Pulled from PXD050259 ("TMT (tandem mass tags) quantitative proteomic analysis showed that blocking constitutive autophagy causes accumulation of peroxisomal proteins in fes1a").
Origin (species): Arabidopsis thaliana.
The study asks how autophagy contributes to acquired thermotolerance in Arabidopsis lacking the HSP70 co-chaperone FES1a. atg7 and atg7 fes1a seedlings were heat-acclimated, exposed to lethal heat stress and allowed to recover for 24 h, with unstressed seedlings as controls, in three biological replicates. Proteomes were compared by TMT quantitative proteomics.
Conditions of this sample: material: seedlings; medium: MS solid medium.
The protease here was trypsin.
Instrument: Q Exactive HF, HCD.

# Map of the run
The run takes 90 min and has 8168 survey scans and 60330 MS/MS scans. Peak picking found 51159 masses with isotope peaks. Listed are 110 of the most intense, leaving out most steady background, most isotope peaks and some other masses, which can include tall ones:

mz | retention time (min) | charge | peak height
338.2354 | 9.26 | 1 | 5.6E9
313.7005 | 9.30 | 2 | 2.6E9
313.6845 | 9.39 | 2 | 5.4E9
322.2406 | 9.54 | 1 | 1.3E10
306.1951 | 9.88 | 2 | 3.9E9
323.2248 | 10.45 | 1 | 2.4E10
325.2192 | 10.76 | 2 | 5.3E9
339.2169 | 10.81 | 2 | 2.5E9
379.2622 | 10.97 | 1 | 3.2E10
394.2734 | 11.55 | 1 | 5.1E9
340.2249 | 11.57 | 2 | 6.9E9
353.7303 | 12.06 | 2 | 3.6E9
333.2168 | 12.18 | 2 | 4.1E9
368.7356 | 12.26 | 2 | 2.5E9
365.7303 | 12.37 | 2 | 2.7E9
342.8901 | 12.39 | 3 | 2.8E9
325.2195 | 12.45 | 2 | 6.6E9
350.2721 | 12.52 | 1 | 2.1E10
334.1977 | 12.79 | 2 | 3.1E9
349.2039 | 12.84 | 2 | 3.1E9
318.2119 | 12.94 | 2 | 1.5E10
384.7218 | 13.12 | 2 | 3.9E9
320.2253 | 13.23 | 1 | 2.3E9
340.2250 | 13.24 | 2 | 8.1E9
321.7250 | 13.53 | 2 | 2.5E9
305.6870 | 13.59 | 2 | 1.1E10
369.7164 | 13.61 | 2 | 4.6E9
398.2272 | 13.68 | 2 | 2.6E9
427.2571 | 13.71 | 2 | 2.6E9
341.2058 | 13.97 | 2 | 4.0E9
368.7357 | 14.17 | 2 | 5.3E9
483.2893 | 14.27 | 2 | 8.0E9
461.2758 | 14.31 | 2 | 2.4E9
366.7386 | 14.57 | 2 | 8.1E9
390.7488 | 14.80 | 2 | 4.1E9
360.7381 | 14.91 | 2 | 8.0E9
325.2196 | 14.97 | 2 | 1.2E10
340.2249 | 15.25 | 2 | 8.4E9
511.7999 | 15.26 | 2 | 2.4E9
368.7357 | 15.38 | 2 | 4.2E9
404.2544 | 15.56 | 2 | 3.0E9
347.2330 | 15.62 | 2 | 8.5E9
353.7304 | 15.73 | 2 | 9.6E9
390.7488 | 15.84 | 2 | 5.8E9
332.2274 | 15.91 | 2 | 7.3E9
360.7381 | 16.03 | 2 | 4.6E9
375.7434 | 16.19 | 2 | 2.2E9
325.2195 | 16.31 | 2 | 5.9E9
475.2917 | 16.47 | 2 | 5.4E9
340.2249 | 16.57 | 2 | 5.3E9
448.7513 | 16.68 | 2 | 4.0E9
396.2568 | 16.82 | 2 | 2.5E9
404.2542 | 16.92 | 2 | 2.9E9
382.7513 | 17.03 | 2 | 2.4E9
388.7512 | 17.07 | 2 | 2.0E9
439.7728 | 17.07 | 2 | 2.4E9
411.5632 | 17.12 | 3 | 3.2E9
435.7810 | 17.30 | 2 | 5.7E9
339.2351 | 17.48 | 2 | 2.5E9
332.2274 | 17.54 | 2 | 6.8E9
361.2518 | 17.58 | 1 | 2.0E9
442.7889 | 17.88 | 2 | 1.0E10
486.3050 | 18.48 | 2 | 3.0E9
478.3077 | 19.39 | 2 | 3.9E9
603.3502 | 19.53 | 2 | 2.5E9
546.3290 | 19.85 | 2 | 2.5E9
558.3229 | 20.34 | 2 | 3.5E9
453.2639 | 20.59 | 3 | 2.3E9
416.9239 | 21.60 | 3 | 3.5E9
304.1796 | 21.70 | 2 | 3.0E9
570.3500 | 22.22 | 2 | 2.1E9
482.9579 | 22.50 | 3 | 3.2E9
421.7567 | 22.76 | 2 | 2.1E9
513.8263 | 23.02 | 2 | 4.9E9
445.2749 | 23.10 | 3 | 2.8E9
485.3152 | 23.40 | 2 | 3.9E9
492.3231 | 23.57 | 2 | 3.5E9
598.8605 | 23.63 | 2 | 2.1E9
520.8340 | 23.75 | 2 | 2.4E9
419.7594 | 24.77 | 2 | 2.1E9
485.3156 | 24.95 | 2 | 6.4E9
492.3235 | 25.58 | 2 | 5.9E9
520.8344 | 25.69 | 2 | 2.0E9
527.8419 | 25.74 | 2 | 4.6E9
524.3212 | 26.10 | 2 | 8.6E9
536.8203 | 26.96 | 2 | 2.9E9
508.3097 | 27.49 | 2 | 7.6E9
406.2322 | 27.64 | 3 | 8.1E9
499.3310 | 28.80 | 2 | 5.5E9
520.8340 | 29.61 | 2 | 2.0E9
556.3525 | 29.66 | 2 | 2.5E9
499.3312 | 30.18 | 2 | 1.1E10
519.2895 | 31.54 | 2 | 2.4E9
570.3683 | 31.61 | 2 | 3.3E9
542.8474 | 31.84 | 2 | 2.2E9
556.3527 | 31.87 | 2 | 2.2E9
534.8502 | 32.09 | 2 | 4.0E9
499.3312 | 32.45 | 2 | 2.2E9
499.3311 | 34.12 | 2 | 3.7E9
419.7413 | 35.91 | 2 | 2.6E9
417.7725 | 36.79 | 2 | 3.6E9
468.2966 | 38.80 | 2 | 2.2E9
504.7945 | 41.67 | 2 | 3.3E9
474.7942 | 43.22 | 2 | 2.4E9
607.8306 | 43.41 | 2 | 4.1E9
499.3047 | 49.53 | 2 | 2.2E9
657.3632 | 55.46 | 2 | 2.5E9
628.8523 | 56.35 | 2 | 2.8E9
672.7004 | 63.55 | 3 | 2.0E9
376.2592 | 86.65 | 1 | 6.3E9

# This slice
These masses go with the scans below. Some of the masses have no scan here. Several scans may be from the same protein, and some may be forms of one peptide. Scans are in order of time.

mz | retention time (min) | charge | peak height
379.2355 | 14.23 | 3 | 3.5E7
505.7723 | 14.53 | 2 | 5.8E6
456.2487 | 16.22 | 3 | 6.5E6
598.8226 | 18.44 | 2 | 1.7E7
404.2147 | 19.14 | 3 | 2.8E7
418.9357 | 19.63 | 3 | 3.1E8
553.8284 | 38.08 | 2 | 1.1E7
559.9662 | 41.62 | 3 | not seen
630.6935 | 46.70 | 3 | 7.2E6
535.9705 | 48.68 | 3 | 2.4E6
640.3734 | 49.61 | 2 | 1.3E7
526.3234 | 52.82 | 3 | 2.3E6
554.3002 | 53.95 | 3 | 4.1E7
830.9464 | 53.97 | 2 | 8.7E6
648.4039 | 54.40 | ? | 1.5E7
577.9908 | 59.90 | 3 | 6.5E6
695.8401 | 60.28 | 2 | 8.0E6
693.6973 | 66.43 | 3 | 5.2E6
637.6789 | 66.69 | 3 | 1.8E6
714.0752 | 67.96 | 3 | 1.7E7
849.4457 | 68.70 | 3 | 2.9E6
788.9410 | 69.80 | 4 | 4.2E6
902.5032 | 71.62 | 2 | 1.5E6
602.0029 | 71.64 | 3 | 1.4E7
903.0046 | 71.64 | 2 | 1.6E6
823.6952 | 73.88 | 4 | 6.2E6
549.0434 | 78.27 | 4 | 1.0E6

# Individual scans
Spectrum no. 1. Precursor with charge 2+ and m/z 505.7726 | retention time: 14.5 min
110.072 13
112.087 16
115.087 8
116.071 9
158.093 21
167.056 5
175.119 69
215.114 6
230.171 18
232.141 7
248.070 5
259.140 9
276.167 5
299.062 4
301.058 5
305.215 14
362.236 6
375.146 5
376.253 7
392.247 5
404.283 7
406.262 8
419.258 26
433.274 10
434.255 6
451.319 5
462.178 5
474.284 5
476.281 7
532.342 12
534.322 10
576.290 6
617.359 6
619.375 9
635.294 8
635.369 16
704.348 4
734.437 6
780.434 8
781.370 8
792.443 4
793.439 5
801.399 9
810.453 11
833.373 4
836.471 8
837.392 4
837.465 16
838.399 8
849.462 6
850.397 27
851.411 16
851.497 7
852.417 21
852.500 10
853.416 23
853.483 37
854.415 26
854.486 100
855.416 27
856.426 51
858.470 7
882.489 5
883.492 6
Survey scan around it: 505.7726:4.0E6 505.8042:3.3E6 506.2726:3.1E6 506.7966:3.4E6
Assigned peaks: [(175.119, "y1"), (232.141, "y2"), (635.294, "y6"), (376.253, "b1"), (433.274, "b2"), (532.342, "b3"), (619.375, "b4"), (158.093, "y1-NH3"), (215.114, "y2-NH3"), (375.146, "y3-NH3"), (462.178, "y4-NH3"), (112.087, "imm(R-NH3)"), (305.215, "cleaved tag")]
Candidate: [TMTpro]-AGVSC[Carbamidomethyl]GR
Probability: 99%
Competing matches: n/a
From: DNA-directed RNA polymerase III subunit 2 (NRPC2, F4KD38)

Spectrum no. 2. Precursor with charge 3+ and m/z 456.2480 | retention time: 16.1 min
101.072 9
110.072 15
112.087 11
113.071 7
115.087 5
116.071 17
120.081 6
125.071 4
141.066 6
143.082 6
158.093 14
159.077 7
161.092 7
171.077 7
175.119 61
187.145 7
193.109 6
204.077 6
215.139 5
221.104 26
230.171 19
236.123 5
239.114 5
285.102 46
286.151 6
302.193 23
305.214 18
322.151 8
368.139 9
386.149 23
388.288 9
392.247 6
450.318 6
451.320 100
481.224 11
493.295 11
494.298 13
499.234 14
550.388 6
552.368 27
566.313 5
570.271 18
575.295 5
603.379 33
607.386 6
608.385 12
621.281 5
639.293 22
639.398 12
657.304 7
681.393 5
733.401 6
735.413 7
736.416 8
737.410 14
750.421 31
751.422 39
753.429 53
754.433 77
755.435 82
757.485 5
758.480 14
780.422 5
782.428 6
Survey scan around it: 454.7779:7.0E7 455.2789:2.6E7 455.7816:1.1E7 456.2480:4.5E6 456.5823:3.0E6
Assigned peaks: [(451.320, "y1"), (552.368, "y2"), (639.398, "y3"), (285.102, "b2"), (386.149, "b3"), (499.234, "b4"), (570.271, "b5"), (657.304, "b6"), (221.104, "b2-CH4SO"), (322.151, "b3-CH4SO"), (368.139, "b3-H2O"), (481.224, "b4-H2O"), (639.293, "b6-H2O"), (110.072, "imm(H)"), (305.214, "cleaved tag")]
Candidate: M[Oxidation]HTLASASTK[TMTpro]
Probability: 98%
Competing matches: n/a
From: Large ribosomal subunit protein uL18c (RPL18, Q9SX68)

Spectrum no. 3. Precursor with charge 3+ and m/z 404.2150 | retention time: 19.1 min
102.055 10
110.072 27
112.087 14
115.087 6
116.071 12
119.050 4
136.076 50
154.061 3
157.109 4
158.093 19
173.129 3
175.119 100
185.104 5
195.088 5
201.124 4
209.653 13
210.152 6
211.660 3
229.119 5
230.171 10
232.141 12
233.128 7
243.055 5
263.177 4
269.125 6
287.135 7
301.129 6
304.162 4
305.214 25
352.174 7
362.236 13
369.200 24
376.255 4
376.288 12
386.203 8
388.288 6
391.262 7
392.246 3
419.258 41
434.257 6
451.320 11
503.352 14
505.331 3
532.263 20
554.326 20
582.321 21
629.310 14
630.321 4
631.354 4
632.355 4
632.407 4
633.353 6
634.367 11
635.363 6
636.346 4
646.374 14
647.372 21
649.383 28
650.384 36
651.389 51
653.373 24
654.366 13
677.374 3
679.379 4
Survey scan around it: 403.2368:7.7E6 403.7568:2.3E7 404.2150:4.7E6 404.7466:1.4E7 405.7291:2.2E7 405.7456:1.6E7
Assigned peaks: [(175.119, "y1"), (232.141, "y2"), (369.200, "y3"), (185.104, "y3++"), (532.263, "y4"), (629.310, "y5"), (362.236, "b1"), (419.258, "b2"), (582.321, "b3"), (679.379, "b4"), (157.109, "y1-H2O"), (158.093, "y1-NH3"), (352.174, "y3-NH3"), (391.262, "a2"), (554.326, "a3"), (195.088, "HG internal"), (301.129, "YH internal"), (110.072, "imm(H)"), (112.087, "imm(R-NH3)"), (136.076, "imm(Y)"), (305.214, "cleaved tag")]
Candidate: [TMTpro]-GGYPYHGR
Probability: 99%
Competing matches: n/a
From: Large ribosomal subunit protein uL18c (RPL18, Q9SX68)

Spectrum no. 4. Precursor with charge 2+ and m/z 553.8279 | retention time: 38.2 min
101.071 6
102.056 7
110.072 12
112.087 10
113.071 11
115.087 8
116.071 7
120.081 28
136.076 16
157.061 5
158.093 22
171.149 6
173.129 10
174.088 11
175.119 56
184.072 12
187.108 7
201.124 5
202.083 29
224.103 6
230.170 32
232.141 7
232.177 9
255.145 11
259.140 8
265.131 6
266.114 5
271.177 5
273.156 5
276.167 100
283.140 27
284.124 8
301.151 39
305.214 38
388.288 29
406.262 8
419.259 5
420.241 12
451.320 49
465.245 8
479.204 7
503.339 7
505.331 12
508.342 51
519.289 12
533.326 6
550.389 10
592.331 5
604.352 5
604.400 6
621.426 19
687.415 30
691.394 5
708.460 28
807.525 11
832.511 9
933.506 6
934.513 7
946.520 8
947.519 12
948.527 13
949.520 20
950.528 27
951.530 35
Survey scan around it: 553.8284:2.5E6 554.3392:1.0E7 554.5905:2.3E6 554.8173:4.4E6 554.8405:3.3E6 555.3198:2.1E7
Assigned peaks: [(175.119, "y1"), (687.415, "y6"), (420.241, "b1"), (533.326, "b2"), (691.394, "b4"), (158.093, "y1-NH3"), (271.177, "y2-NH3"), (505.331, "a2"), (101.071, "imm(Q)"), (112.087, "imm(R-NH3)"), (305.214, "cleaved tag")]
Candidate: [TMTpro]-DIASQIR
Probability: 70%
Competing matches: n/a
From: Hypersensitive-induced response protein 2 (HIR2, Q9CAR7), if the peptide is right

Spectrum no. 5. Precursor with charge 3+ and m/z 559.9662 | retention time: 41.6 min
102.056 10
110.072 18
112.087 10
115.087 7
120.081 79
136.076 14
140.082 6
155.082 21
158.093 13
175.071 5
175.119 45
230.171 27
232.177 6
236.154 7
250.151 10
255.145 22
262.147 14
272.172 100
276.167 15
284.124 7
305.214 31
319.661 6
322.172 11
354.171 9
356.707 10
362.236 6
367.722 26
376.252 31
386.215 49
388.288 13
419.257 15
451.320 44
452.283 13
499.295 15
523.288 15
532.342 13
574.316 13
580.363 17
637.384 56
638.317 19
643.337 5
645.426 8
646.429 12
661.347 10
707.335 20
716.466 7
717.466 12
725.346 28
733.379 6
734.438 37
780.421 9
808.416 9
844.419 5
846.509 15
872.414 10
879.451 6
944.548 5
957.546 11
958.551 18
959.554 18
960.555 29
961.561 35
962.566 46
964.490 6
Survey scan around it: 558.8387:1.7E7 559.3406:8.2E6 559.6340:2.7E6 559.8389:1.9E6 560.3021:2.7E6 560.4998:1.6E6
Assigned peaks: [(451.320, "y1"), (580.363, "y2"), (637.384, "y3"), (734.438, "y4"), (367.722, "y4++"), (376.252, "b1"), (523.288, "b2"), (638.317, "b3"), (725.346, "b4"), (872.414, "b5"), (574.316, "b3-CH4SO"), (661.347, "b4-CH4SO"), (707.335, "b4-H2O"), (808.416, "b5-CH4SO"), (879.451, "b6-CH4SO"), (844.419, "a5"), (284.124, "PGE internal"), (102.056, "imm(E)"), (120.081, "imm(F)"), (305.214, "cleaved tag")]
Candidate: [TMTpro]-AM[Oxidation]DSFAPGEK[TMTpro] with an M+1 precursor
Probability: 99%
Competing matches: n/a
From: Acetyl-coenzyme A carboxylase carboxyl transferase subunit beta, chloroplastic (accD, P56765)

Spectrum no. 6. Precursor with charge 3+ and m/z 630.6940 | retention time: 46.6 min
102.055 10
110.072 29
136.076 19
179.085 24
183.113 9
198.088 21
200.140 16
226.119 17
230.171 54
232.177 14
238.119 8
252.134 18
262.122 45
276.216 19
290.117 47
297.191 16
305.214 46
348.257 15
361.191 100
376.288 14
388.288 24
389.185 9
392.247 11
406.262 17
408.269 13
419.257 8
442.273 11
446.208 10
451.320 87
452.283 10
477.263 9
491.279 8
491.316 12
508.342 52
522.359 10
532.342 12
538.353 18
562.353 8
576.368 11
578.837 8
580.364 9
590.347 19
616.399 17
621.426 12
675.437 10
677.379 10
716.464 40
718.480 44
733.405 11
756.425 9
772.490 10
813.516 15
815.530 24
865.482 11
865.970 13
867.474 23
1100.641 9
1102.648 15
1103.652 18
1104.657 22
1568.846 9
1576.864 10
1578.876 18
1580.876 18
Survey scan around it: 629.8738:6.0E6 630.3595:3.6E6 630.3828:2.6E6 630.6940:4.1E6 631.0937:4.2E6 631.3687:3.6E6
Assigned peaks: [(451.320, "y1"), (538.353, "y2"), (419.257, "y5++"), (578.837, "y7++"), (491.279, "b2"), (733.405, "b4"), (576.368, "a3"), (102.055, "imm(E)"), (136.076, "imm(Y)"), (305.214, "cleaved tag")]
Candidate: [TMTpro]-GELEYRGELSK[TMTpro] with an M+1 precursor
Probability: 65%
Competing matches: n/a
From: Acetyl-coenzyme A carboxylase carboxyl transferase subunit beta, chloroplastic (accD, P56765), if the peptide is right

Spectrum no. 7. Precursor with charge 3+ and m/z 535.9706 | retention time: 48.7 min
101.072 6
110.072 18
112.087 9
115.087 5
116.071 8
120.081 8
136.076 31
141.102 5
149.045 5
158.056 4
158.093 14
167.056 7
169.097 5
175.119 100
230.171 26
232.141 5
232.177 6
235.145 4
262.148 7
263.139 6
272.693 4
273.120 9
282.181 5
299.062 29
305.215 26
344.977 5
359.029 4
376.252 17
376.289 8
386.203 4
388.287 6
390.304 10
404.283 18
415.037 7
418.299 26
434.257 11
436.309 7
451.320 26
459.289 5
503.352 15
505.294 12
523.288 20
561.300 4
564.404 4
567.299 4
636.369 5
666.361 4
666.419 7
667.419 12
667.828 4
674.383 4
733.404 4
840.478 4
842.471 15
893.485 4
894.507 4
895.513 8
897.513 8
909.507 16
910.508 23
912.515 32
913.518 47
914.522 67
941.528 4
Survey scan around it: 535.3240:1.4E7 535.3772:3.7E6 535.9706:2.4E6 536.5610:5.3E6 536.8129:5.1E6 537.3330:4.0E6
Assigned peaks: [(175.119, "y1"), (232.141, "y2"), (561.300, "y5"), (674.383, "y6"), (842.471, "y8"), (376.252, "b1"), (523.288, "b2"), (636.369, "b3"), (158.093, "y1-NH3"), (459.289, "b2-CH4SO"), (282.181, "PAL internal"), (101.072, "imm(Q)"), (112.087, "imm(R-NH3)"), (305.215, "cleaved tag")]
Candidate: [TMTpro]-AM[Oxidation]IQPALVTEGR
Probability: 99%
Competing matches: n/a
From: Aspartate aminotransferase (AT9943_LOCUS19581, A0A7G2FAU0)

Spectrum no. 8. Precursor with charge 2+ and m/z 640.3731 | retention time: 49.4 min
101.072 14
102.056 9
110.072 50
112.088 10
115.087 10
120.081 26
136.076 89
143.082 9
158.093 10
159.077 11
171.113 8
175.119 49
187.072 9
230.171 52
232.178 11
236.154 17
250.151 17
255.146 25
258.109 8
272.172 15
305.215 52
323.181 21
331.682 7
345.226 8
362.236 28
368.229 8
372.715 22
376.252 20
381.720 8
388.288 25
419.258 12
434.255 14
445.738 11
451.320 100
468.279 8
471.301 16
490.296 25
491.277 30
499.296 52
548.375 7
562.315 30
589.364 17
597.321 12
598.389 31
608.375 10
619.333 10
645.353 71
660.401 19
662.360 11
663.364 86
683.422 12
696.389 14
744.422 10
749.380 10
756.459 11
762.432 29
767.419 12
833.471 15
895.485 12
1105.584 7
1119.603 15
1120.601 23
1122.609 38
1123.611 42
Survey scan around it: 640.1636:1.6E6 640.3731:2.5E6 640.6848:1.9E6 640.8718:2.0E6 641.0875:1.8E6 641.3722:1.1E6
Assigned peaks: [(175.119, "y1"), (272.172, "y2"), (683.422, "y6"), (468.279, "b1"), (597.321, "b2"), (696.389, "b3"), (895.485, "b5"), (158.093, "y1-NH3"), (255.146, "y2-NH3"), (368.229, "y3-NH3"), (101.072, "imm(Q)"), (102.056, "imm(E)"), (112.088, "imm(R-NH3)"), (136.076, "imm(Y)"), (305.215, "cleaved tag")]
Candidate: [TMTpro]-YEVAQLPR
Probability: 99%
Competing matches: n/a
From: Low temperature viability protein (C24_LOCUS15236, A0A5S9XJE9)
Further peaks fit a co-eluting peptide: [TMTpro]-ADATVAADGSGTFK[TMTpro], charge 3, m/z 640.35; its peaks: y1 451.320, b2 491.277, b3 562.315, y2 598.389, b4 663.364, y4 756.459, b5 762.432, b6 833.471

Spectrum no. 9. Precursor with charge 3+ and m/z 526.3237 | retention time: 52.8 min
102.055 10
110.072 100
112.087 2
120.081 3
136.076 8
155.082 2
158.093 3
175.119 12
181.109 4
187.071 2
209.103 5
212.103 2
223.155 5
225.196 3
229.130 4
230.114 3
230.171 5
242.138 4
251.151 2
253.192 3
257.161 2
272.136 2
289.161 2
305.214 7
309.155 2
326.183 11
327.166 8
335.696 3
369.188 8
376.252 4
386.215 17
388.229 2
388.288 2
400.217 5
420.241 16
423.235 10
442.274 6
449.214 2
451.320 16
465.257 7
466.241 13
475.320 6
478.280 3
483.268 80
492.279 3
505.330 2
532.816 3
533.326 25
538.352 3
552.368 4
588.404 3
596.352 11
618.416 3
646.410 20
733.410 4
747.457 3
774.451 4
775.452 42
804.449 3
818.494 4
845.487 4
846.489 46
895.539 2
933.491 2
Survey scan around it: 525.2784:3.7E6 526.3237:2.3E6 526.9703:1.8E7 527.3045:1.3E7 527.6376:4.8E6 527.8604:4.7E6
Assigned peaks: [(451.320, "y1"), (552.368, "y2"), (442.274, "b1"), (335.696, "b3++"), (400.217, "b4++"), (102.055, "imm(E)"), (110.072, "imm(H)"), (305.214, "cleaved tag")]
Candidate: [TMTpro]-HVEELLTK[TMTpro]
Probability: 98%
Competing matches: n/a
From: Paired amphipathic helix protein Sin3-like 3 (SNL3, O48686)
Further peaks fit a co-eluting peptide: [TMTpro]-DLLEAHIPPGGR, charge 3, m/z 526.97; its peaks: y1 175.119, y3 289.161, y4 386.215, y5 483.268, b2 533.326, y6 596.352, b3 646.410, y7 733.410, b4 775.452, y8 804.449, b5 846.489, y9 933.491

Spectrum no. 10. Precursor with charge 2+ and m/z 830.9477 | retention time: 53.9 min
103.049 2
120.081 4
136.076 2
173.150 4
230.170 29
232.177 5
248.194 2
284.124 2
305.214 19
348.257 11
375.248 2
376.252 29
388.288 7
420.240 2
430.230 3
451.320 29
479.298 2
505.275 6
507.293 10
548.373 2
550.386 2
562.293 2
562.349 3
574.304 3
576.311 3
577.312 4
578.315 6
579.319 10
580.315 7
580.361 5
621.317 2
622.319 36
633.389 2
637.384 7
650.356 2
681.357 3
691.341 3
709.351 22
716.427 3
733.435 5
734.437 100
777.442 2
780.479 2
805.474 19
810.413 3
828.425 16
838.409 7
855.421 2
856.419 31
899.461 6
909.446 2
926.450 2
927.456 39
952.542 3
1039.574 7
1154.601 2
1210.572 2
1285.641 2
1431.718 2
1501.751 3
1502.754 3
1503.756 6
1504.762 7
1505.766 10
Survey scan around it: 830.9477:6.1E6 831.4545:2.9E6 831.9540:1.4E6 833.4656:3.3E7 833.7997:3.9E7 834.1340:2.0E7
Assigned peaks: [(451.320, "y1"), (580.361, "y2"), (637.384, "y3"), (734.437, "y4"), (805.474, "y5"), (952.542, "y6"), (1039.574, "y7"), (1154.601, "y8"), (1285.641, "y9"), (376.252, "b1"), (507.293, "b2"), (622.319, "b3"), (709.351, "b4"), (856.419, "b5"), (927.456, "b6"), (1210.572, "b9"), (562.349, "y2-H2O"), (716.427, "y4-H2O"), (691.341, "b4-H2O"), (838.409, "b5-H2O"), (909.446, "b6-H2O"), (348.257, "a1"), (479.298, "a2"), (681.357, "a4"), (828.425, "a5"), (899.461, "a6"), (284.124, "PGE internal"), (120.081, "imm(F)"), (305.214, "cleaved tag")]
Candidate: [TMTpro]-AMDSFAPGEK[TMTpro]
Probability: 99%
Competing matches: n/a
From: Acetyl-coenzyme A carboxylase carboxyl transferase subunit beta, chloroplastic (accD, P56765)

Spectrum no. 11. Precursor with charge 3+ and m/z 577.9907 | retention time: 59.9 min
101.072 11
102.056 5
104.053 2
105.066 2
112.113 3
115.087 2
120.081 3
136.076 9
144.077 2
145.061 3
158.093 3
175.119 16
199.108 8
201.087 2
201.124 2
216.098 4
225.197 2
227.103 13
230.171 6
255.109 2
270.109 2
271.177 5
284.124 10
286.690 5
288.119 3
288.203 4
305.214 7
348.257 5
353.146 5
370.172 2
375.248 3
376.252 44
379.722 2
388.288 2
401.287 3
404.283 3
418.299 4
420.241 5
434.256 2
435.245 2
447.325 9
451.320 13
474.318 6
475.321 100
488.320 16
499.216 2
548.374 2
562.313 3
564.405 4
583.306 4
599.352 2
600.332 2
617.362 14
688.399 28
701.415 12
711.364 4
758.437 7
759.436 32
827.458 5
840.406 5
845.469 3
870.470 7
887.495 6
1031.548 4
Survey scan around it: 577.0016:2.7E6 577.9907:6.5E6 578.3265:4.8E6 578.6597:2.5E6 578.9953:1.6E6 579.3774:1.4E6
Assigned peaks: [(175.119, "y1"), (288.203, "y2"), (401.287, "y3"), (488.320, "y4"), (617.362, "y5"), (688.399, "y6"), (759.436, "y7"), (887.495, "y8"), (1031.548, "y10"), (376.252, "b1"), (475.321, "b2"), (701.415, "b4"), (758.437, "b5"), (845.469, "b6"), (158.093, "y1-NH3"), (271.177, "y2-NH3"), (599.352, "y5-H2O"), (600.332, "y5-NH3"), (870.470, "y8-NH3"), (435.245, "y8-H2O++"), (827.458, "b6-H2O"), (348.257, "a1"), (447.325, "a2"), (145.061, "GS internal"), (199.108, "PE-CO internal"), (201.087, "AE internal"), (201.124, "SL internal"), (216.098, "SQ internal"), (227.103, "PE internal"), (270.109, "AES-H2O internal"), (284.124, "PEG internal"), (288.119, "AES internal"), (499.216, "PEGSQ internal"), (101.072, "imm(Q)"), (102.056, "imm(E)"), (305.214, "cleaved tag")]
Candidate: [TMTpro]-AVPEGSQAAESLLR
Probability: 99%
Competing matches: n/a
From: Acetyl-coenzyme A carboxylase carboxyl transferase subunit beta, chloroplastic (accD, P56765)

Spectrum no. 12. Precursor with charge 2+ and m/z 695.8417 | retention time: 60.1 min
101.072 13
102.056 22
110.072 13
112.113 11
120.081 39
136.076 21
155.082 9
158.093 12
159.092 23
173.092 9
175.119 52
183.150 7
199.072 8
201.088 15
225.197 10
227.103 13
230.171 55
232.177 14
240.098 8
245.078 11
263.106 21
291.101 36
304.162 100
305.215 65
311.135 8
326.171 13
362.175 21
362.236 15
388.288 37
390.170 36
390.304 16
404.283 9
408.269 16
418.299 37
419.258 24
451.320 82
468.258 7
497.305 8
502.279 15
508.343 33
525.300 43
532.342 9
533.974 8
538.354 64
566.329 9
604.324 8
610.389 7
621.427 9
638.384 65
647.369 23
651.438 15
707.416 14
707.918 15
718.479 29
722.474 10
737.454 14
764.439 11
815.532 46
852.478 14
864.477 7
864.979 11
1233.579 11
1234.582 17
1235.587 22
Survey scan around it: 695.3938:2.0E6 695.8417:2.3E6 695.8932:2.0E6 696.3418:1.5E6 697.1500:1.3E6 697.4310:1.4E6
Assigned peaks: [(175.119, "y1"), (304.162, "y2"), (419.258, "b1"), (566.329, "b2"), (158.093, "y1-NH3"), (102.056, "imm(E)"), (120.081, "imm(F)"), (136.076, "imm(Y)"), (159.092, "imm(W)"), (305.215, "cleaved tag")]
Candidate: [TMTpro]-NFYGWDER
Probability: 95%
Competing matches: n/a
From: Acetyl-coenzyme A carboxylase carboxyl transferase subunit beta, chloroplastic (accD, P56765)
Further peaks fit a co-eluting peptide: [TMTpro]-GYLVDEK[TMTpro]NAEQAEALSK[TMTpro], charge 4, m/z 695.14; its peaks: y1 451.320, b2 525.300, y2 538.354, b3 638.384, y3 651.438, y4 722.474, b4 737.454, b5 852.478

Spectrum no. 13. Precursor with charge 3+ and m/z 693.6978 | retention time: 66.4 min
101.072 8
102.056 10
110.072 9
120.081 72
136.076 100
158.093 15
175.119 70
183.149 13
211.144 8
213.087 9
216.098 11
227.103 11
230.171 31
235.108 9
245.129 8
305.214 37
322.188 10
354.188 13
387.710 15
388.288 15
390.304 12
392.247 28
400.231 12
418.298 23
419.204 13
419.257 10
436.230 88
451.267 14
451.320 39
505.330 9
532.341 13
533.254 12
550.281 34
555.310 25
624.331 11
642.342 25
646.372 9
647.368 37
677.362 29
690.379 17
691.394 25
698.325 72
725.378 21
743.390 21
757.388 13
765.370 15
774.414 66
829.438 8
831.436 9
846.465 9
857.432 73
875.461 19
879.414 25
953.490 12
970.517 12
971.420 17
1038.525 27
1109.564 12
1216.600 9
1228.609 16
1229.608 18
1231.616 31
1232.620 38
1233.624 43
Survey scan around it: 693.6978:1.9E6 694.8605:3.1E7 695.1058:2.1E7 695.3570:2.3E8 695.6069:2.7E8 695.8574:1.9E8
Assigned peaks: [(175.119, "y1"), (451.267, "y3"), (677.362, "y5"), (774.414, "y6"), (387.710, "y6++"), (875.461, "y7"), (1038.525, "y8"), (1109.564, "y9"), (392.247, "b1"), (555.310, "b2"), (642.342, "b3"), (743.390, "b4"), (857.432, "b5"), (970.517, "b6"), (158.093, "y1-NH3"), (757.388, "y6-NH3"), (624.331, "b3-H2O"), (725.378, "b4-H2O"), (953.490, "b6-NH3"), (829.438, "a5"), (102.056, "imm(E)"), (136.076, "imm(Y)"), (305.214, "cleaved tag")]
Candidate: [TMTpro]-SYSTNLAYTPPEYLR
Probability: 99%
Competing matches: n/a
From: Serine/threonine-protein kinase BSK1 (BSK1, Q944A7)

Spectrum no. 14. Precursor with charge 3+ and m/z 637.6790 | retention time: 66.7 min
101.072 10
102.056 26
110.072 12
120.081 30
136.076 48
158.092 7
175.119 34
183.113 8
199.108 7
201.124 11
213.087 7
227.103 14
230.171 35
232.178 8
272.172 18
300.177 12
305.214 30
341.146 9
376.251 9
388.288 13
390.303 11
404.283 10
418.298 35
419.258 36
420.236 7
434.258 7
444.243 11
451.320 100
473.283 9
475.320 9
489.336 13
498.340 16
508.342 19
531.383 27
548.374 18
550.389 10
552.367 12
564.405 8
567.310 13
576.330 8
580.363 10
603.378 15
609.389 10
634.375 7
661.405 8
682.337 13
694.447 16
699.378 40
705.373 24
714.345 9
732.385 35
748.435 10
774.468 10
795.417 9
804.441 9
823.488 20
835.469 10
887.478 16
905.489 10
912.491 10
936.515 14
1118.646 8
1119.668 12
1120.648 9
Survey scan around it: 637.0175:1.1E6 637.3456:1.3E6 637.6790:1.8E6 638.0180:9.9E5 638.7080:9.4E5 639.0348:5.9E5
Assigned peaks: [(175.119, "y1"), (498.340, "y4"), (661.405, "y5"), (748.435, "y6"), (835.469, "y7"), (936.515, "y8"), (419.258, "b1"), (732.385, "b4"), (158.092, "y1-NH3"), (102.056, "imm(E)"), (136.076, "imm(Y)"), (305.214, "cleaved tag")]
Candidate: [TMTpro]-NPTDLETSSYPILR with an M+1 precursor
Probability: 99%
Competing matches: n/a
From: Aspartate aminotransferase (AT9943_LOCUS19581, A0A7G2FAU0)

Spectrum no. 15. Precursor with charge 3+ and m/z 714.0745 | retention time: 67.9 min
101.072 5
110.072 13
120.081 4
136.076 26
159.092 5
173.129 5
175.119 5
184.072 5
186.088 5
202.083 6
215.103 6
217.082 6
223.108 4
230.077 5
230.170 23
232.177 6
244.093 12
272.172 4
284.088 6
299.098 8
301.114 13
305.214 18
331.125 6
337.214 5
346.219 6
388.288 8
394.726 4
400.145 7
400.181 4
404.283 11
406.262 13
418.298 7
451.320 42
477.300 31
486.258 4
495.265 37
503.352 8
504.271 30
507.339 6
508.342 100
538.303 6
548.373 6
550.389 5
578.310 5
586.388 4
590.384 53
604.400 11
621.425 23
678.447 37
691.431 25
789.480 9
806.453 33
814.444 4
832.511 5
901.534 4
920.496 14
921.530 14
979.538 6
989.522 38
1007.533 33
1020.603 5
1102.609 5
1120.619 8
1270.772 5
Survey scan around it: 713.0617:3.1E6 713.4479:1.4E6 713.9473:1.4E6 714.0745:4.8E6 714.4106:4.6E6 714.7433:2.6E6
Assigned peaks: [(451.320, "y1"), (508.342, "y2"), (621.425, "y3"), (678.447, "y4"), (921.530, "y6"), (1020.603, "y7"), (406.262, "b1"), (477.300, "b2"), (590.384, "b3"), (691.431, "b4"), (806.453, "b5"), (920.496, "b6"), (1007.533, "b7"), (1120.619, "b8"), (604.400, "y3-NH3"), (789.480, "y5-NH3"), (989.522, "b7-H2O"), (1102.609, "b8-H2O"), (979.538, "a7"), (184.072, "NS-H2O internal"), (186.088, "QG internal"), (202.083, "NS internal"), (215.103, "VD internal"), (217.082, "TD internal"), (230.077, "DN internal"), (244.093, "DQ internal"), (301.114, "DQG internal"), (331.125, "TDN internal"), (400.181, "VDQG internal"), (101.072, "imm(Q)"), (305.214, "cleaved tag")]
Candidate: [TMTpro]-TALTDNSIVDQGLGK[TMTpro]
Probability: 99%
Competing matches: n/a
From: Large ribosomal subunit protein uL30w (RPL7D, Q9LHP1)

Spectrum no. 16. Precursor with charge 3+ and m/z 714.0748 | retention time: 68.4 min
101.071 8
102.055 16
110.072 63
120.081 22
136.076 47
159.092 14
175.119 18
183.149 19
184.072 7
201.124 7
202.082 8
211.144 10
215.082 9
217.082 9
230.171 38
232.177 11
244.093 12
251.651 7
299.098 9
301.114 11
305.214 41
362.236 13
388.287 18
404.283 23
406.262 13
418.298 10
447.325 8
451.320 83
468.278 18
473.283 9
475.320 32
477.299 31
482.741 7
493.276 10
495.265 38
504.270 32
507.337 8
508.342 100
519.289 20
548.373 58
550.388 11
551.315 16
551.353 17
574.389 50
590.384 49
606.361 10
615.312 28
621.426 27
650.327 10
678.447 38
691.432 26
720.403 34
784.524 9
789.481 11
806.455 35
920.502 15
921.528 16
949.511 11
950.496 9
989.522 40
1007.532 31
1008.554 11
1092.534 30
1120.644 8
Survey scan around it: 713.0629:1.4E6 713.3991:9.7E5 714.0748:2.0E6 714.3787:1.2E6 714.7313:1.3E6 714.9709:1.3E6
The same precursor as scan 15. Recurring here: scan 15's b5, b6, b7, y1, y2, y3, y4 and y6.
Assigned peaks: [(451.320, "y1"), (508.342, "y2"), (621.426, "y3"), (678.447, "y4"), (921.528, "y6"), (406.262, "b1"), (477.299, "b2"), (590.384, "b3"), (691.432, "b4"), (806.455, "b5"), (920.502, "b6"), (1007.532, "b7"), (789.481, "y5-NH3"), (989.522, "b7-H2O"), (301.114, "DQG internal"), (101.071, "imm(Q)"), (305.214, "cleaved tag")]
Candidate: [TMTpro]-TALTDNSIVDQGLGK[TMTpro]
Probability: 99%
Competing matches: n/a
From: Large ribosomal subunit protein uL30w (RPL7D, Q9LHP1)

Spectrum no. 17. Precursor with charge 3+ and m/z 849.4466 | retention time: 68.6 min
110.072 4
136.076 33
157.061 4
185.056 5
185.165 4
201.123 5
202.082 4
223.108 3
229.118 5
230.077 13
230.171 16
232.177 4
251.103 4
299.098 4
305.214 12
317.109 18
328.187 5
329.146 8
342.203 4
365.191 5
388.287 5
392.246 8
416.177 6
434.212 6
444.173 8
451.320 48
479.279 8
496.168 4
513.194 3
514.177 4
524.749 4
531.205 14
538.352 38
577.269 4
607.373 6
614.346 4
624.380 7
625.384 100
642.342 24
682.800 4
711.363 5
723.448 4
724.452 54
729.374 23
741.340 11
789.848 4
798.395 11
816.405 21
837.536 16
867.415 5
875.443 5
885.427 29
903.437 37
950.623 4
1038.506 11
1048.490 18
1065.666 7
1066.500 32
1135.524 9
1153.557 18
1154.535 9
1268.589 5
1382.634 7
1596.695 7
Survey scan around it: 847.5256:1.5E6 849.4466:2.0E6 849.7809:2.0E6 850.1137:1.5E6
Assigned peaks: [(451.320, "y1"), (538.352, "y2"), (625.384, "y3"), (724.452, "y4"), (837.536, "y5"), (950.623, "y6"), (392.246, "b1"), (479.279, "b2"), (642.342, "b3"), (729.374, "b4"), (816.405, "b5"), (903.437, "b6"), (1066.500, "b7"), (607.373, "y3-H2O"), (711.363, "b4-H2O"), (798.395, "b5-H2O"), (885.427, "b6-H2O"), (1048.490, "b7-H2O"), (1135.524, "b8-H2O"), (614.346, "a3"), (875.443, "a6"), (1038.506, "a7"), (201.123, "DL-CO internal"), (202.082, "SN internal"), (223.108, "SY-CO internal"), (229.118, "DL internal"), (251.103, "SY internal"), (328.187, "VDL internal"), (329.146, "NVD internal"), (342.203, "DLL internal"), (136.076, "imm(Y)"), (305.214, "cleaved tag")]
Candidate: [TMTpro]-SSYSSSYSNNVDLLVSSK[TMTpro] with an M+1 precursor
Probability: 40%
Competing matches: [TMTpro]-SSYSSSYSN[Deamidated]NVDLLVSSK[TMTpro] [30%]; [TMTpro]-SSYSSSYSNN[Deamidated]VDLLVSSK[TMTpro] [25%]
The 1 Da shift has two readings: isotope or deamidation.
From: Acetyl-coenzyme A carboxylase carboxyl transferase subunit beta, chloroplastic (accD, P56765)

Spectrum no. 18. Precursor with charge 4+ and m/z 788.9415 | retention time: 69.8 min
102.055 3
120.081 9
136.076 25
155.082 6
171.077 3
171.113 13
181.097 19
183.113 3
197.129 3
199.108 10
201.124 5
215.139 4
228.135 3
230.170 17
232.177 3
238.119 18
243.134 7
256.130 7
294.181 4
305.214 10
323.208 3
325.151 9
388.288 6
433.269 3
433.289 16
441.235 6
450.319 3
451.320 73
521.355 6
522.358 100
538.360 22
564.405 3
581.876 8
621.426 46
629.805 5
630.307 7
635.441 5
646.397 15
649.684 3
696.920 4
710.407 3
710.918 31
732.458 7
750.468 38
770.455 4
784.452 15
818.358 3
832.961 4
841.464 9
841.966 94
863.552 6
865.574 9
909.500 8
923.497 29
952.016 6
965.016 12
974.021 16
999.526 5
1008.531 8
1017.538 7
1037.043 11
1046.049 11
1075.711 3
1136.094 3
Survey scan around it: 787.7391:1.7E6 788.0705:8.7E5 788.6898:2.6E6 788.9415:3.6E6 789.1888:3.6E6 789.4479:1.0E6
Assigned peaks: [(451.320, "y1"), (522.358, "y2"), (621.426, "y3"), (750.468, "y4"), (863.552, "y5"), (433.269, "b1"), (865.574, "b2"), (433.289, "b2++"), (1075.711, "b4"), (538.360, "b4++"), (581.876, "b5++"), (646.397, "b6++"), (710.918, "b7++"), (784.452, "b8++"), (841.966, "b9++"), (923.497, "b10++"), (974.021, "b11++"), (1017.538, "b12++"), (1046.049, "b13++"), (732.458, "y4-H2O"), (832.961, "b9-H2O++"), (965.016, "b11-H2O++"), (1008.531, "b12-H2O++"), (1037.043, "b13-H2O++"), (1136.094, "b15-H2O++"), (155.082, "GP internal"), (171.113, "VA internal"), (181.097, "PT-H2O internal"), (183.113, "IS-H2O internal"), (197.129, "TI-H2O internal"), (199.108, "PT internal"), (201.124, "IS internal"), (215.139, "TI internal"), (238.119, "GPT-H2O internal"), (243.134, "IE internal"), (256.130, "GPT internal"), (441.235, "PTIE internal"), (102.055, "imm(E)"), (120.081, "imm(F)"), (136.076, "imm(Y)"), (305.214, "cleaved tag")]
Candidate: [TMTpro]-QK[TMTpro]PISEEFDYTSGPTIEVAK[TMTpro] with an M+1 precursor
Probability: 99%
Competing matches: n/a
From: Large ribosomal subunit protein uL18c (RPL18, Q9SX68)

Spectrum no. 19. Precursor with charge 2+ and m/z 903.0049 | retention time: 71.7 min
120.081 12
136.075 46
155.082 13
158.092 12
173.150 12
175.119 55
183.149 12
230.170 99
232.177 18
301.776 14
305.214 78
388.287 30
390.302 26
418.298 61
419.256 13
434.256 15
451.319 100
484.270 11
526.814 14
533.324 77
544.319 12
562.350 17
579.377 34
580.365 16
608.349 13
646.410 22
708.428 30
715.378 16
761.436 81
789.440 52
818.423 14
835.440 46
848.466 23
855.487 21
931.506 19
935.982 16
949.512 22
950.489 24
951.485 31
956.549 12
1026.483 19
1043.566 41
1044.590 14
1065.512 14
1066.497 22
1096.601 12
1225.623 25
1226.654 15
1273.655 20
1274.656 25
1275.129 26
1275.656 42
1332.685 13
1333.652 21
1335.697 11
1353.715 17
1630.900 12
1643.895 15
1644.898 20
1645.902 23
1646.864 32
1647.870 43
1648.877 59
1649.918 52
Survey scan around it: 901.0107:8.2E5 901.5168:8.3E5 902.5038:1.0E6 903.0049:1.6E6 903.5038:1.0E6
Assigned peaks: [(451.319, "y1"), (579.377, "y2"), (855.487, "y4"), (1043.566, "y6"), (418.298, "b1"), (533.324, "b2"), (646.410, "b3"), (761.436, "b4"), (848.466, "b5"), (949.512, "b6"), (1225.623, "b8"), (562.350, "y2-NH3"), (931.506, "b6-H2O"), (390.302, "a1"), (120.081, "imm(F)"), (305.214, "cleaved tag")]
Candidate: [TMTpro]-LDLDSTFEQK[TMTpro] with an M+1 precursor
Probability: 99%
Competing matches: n/a
From: Hypersensitive-induced response protein 2 (HIR2, Q9CAR7)

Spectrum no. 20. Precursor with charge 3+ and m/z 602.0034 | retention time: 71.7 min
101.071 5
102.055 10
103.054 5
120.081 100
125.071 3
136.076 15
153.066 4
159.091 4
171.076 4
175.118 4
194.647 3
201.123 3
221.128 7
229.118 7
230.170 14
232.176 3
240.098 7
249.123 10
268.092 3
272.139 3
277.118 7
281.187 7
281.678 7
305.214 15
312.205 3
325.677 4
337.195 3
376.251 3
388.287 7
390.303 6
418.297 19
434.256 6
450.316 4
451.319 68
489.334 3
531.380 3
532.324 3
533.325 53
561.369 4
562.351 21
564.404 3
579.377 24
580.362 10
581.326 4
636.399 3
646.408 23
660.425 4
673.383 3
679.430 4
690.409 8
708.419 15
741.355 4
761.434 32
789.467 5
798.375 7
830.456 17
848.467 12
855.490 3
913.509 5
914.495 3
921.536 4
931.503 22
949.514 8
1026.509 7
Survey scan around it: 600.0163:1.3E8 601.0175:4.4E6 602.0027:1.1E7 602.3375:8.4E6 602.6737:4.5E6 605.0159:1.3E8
Assigned peaks: [(451.319, "y1"), (579.377, "y2"), (708.419, "y3"), (855.490, "y4"), (418.297, "b1"), (533.325, "b2"), (646.408, "b3"), (761.434, "b4"), (848.467, "b5"), (949.514, "b6"), (561.369, "y2-H2O"), (562.351, "y2-NH3"), (281.678, "y2-NH3++"), (690.409, "y3-H2O"), (830.456, "b5-H2O"), (931.503, "b6-H2O"), (390.303, "a1"), (201.123, "DL-CO internal"), (221.128, "TF-CO internal"), (229.118, "DL internal"), (249.123, "TF internal"), (277.118, "FE internal"), (101.071, "imm(Q)"), (102.055, "imm(E)"), (120.081, "imm(F)"), (305.214, "cleaved tag")]
Candidate: [TMTpro]-LDLDSTFEQK[TMTpro]
Probability: 99%
Competing matches: n/a
From: Hypersensitive-induced response protein 2 (HIR2, Q9CAR7)

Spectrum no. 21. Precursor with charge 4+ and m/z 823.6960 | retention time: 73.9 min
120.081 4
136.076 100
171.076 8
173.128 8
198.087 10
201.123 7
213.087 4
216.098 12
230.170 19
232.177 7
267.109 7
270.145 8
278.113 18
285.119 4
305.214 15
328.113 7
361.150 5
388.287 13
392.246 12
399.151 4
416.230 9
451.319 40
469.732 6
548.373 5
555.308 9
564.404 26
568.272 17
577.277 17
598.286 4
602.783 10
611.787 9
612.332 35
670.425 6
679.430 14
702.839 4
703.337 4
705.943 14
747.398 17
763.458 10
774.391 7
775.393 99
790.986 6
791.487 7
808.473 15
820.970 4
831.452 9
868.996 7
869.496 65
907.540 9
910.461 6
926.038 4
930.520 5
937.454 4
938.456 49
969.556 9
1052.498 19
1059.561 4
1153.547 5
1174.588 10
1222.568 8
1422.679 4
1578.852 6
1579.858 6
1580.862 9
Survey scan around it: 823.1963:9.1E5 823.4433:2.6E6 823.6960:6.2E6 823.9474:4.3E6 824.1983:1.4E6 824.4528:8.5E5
Assigned peaks: [(451.319, "y1"), (564.404, "y2"), (679.430, "y3"), (808.473, "y4"), (907.540, "y5"), (670.425, "y6++"), (705.943, "y7++"), (763.458, "y8++"), (820.970, "y9++"), (869.496, "y10++"), (926.038, "y11++"), (969.556, "y12++"), (392.246, "b1"), (555.308, "b2"), (612.332, "b3"), (775.393, "b4"), (938.456, "b5"), (1052.498, "b6"), (1153.547, "b7"), (1222.568, "b8-H2O"), (1422.679, "b10-H2O"), (747.398, "a4"), (910.461, "a5"), (173.128, "SL-CO internal"), (198.087, "NT-H2O internal"), (201.123, "SL internal"), (213.087, "PD internal"), (216.098, "NT internal"), (278.113, "YN internal"), (328.113, "PDD internal"), (399.151, "PDDA internal"), (831.452, "PDDAK[TMTpro] internal"), (930.520, "PDDAK[TMTpro]V internal"), (136.076, "imm(Y)"), (305.214, "cleaved tag")]
Candidate: [TMTpro]-SYGYYNTSLSLPDDAK[TMTpro]VEDIK[TMTpro] with an M+1 precursor
Probability: 99%
Competing matches: n/a
From: 26.5 kDa heat shock protein, mitochondrial (HSP26.5, Q9SSQ8)

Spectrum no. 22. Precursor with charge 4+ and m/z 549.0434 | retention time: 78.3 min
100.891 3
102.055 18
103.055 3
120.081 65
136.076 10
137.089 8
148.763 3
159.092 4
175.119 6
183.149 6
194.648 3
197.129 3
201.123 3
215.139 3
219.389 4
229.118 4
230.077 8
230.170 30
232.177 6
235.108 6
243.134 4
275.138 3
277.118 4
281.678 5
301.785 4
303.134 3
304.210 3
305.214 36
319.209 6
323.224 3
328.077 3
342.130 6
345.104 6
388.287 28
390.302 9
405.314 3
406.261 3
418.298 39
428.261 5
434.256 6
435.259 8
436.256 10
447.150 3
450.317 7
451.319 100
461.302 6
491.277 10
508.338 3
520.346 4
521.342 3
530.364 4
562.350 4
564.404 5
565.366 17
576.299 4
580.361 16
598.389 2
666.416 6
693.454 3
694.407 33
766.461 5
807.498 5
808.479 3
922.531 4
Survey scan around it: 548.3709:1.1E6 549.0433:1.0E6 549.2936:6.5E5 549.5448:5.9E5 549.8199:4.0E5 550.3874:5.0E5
Assigned peaks: [(451.319, "y1"), (580.361, "y2"), (693.454, "y3"), (808.479, "y4"), (418.298, "b1"), (565.366, "b2"), (694.407, "b3"), (807.498, "b4"), (922.531, "b5"), (562.350, "y2-H2O"), (281.678, "y2-H2O++"), (390.302, "a1"), (666.416, "a3"), (201.123, "ID-CO internal"), (215.139, "EI-CO internal"), (229.118, "ID internal"), (230.077, "DN internal"), (235.108, "FS internal"), (243.134, "EI internal"), (277.118, "FE internal"), (345.104, "DND internal"), (102.055, "imm(E)"), (120.081, "imm(F)"), (305.214, "cleaved tag")]
Candidate: [TMTpro]-IFEIDNDFSDLEK[TMTpro]
Probability: 99%
Competing matches: n/a
From: Acetyl-coenzyme A carboxylase carboxyl transferase subunit beta, chloroplastic (accD, P56765)

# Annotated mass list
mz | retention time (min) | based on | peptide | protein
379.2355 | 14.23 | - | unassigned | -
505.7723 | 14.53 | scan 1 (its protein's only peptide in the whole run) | [TMTpro]-AGVSC[Carbamidomethyl]GR | NRPC2 (rests on one peptide)
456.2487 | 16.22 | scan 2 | M[Oxidation]HTLASASTK[TMTpro] | RPL18
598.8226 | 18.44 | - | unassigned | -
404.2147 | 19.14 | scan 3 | [TMTpro]-GGYPYHGR | RPL18
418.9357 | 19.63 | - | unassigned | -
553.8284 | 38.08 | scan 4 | [TMTpro]-DIASQIR (uncertain) | HIR2, if the peptide is right
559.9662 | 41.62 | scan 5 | [TMTpro]-AM[Oxidation]DSFAPGEK[TMTpro] with an M+1 precursor | accD
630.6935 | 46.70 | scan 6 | [TMTpro]-GELEYRGELSK[TMTpro] with an M+1 precursor (uncertain) | accD, if the peptide is right
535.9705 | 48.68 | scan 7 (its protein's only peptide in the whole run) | [TMTpro]-AM[Oxidation]IQPALVTEGR | Aspartate aminotransferase (A0A7G2FAU0) (rests on one peptide)
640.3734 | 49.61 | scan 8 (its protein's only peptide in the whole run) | [TMTpro]-YEVAQLPR | Low temperature viability protein (A0A5S9XJE9) (rests on one peptide)
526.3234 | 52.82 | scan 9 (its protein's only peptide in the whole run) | [TMTpro]-HVEELLTK[TMTpro] | SNL3 (rests on one peptide)
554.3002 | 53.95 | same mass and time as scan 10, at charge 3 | [TMTpro]-AMDSFAPGEK[TMTpro] | accD
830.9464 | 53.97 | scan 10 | [TMTpro]-AMDSFAPGEK[TMTpro] | accD
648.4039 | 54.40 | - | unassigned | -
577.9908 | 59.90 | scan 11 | [TMTpro]-AVPEGSQAAESLLR | accD
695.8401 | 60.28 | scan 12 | [TMTpro]-NFYGWDER | accD
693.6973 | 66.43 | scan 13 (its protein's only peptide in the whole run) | [TMTpro]-SYSTNLAYTPPEYLR | BSK1 (rests on one peptide)
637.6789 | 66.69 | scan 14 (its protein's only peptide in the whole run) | [TMTpro]-NPTDLETSSYPILR with an M+1 precursor | Aspartate aminotransferase (A0A7G2FAU0) (rests on one peptide)
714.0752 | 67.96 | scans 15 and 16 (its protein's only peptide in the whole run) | [TMTpro]-TALTDNSIVDQGLGK[TMTpro] | RPL7D (rests on one peptide)
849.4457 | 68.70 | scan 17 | [TMTpro]-SSYSSSYSNNVDLLVSSK[TMTpro] with an M+1 precursor (uncertain) | accD
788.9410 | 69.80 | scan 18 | [TMTpro]-QK[TMTpro]PISEEFDYTSGPTIEVAK[TMTpro] with an M+1 precursor | RPL18
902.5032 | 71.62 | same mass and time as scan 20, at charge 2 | [TMTpro]-LDLDSTFEQK[TMTpro] | HIR2
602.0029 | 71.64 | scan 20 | [TMTpro]-LDLDSTFEQK[TMTpro] | HIR2
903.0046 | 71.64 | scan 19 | [TMTpro]-LDLDSTFEQK[TMTpro] with an M+1 precursor | HIR2
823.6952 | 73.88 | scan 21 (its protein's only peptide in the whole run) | [TMTpro]-SYGYYNTSLSLPDDAK[TMTpro]VEDIK[TMTpro] with an M+1 precursor | HSP26.5 (rests on one peptide)
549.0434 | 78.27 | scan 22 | [TMTpro]-IFEIDNDFSDLEK[TMTpro] | accD

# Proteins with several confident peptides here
- Scans 2, 3 and 18: 3 peptides of Large ribosomal subunit protein uL18c (RPL18, Q9SX68). These scans cover residues 96-125 and 148-155 of its 170 residues.
- Scans 5, 10, 11, 12, 17 and 22: 5 peptides of Acetyl-coenzyme A carboxylase carboxyl transferase subunit beta, chloroplastic (accD, P56765). These scans cover residues 24-33, 48-73, 104-116 and 443-456 of its 488 residues. Scan 6 may belong here too.
- Scans 7 and 14: 2 peptides of Aspartate aminotransferase (AT9943_LOCUS19581, A0A7G2FAU0). These scans cover residues 240-251 and 389-402 of its 742 residues.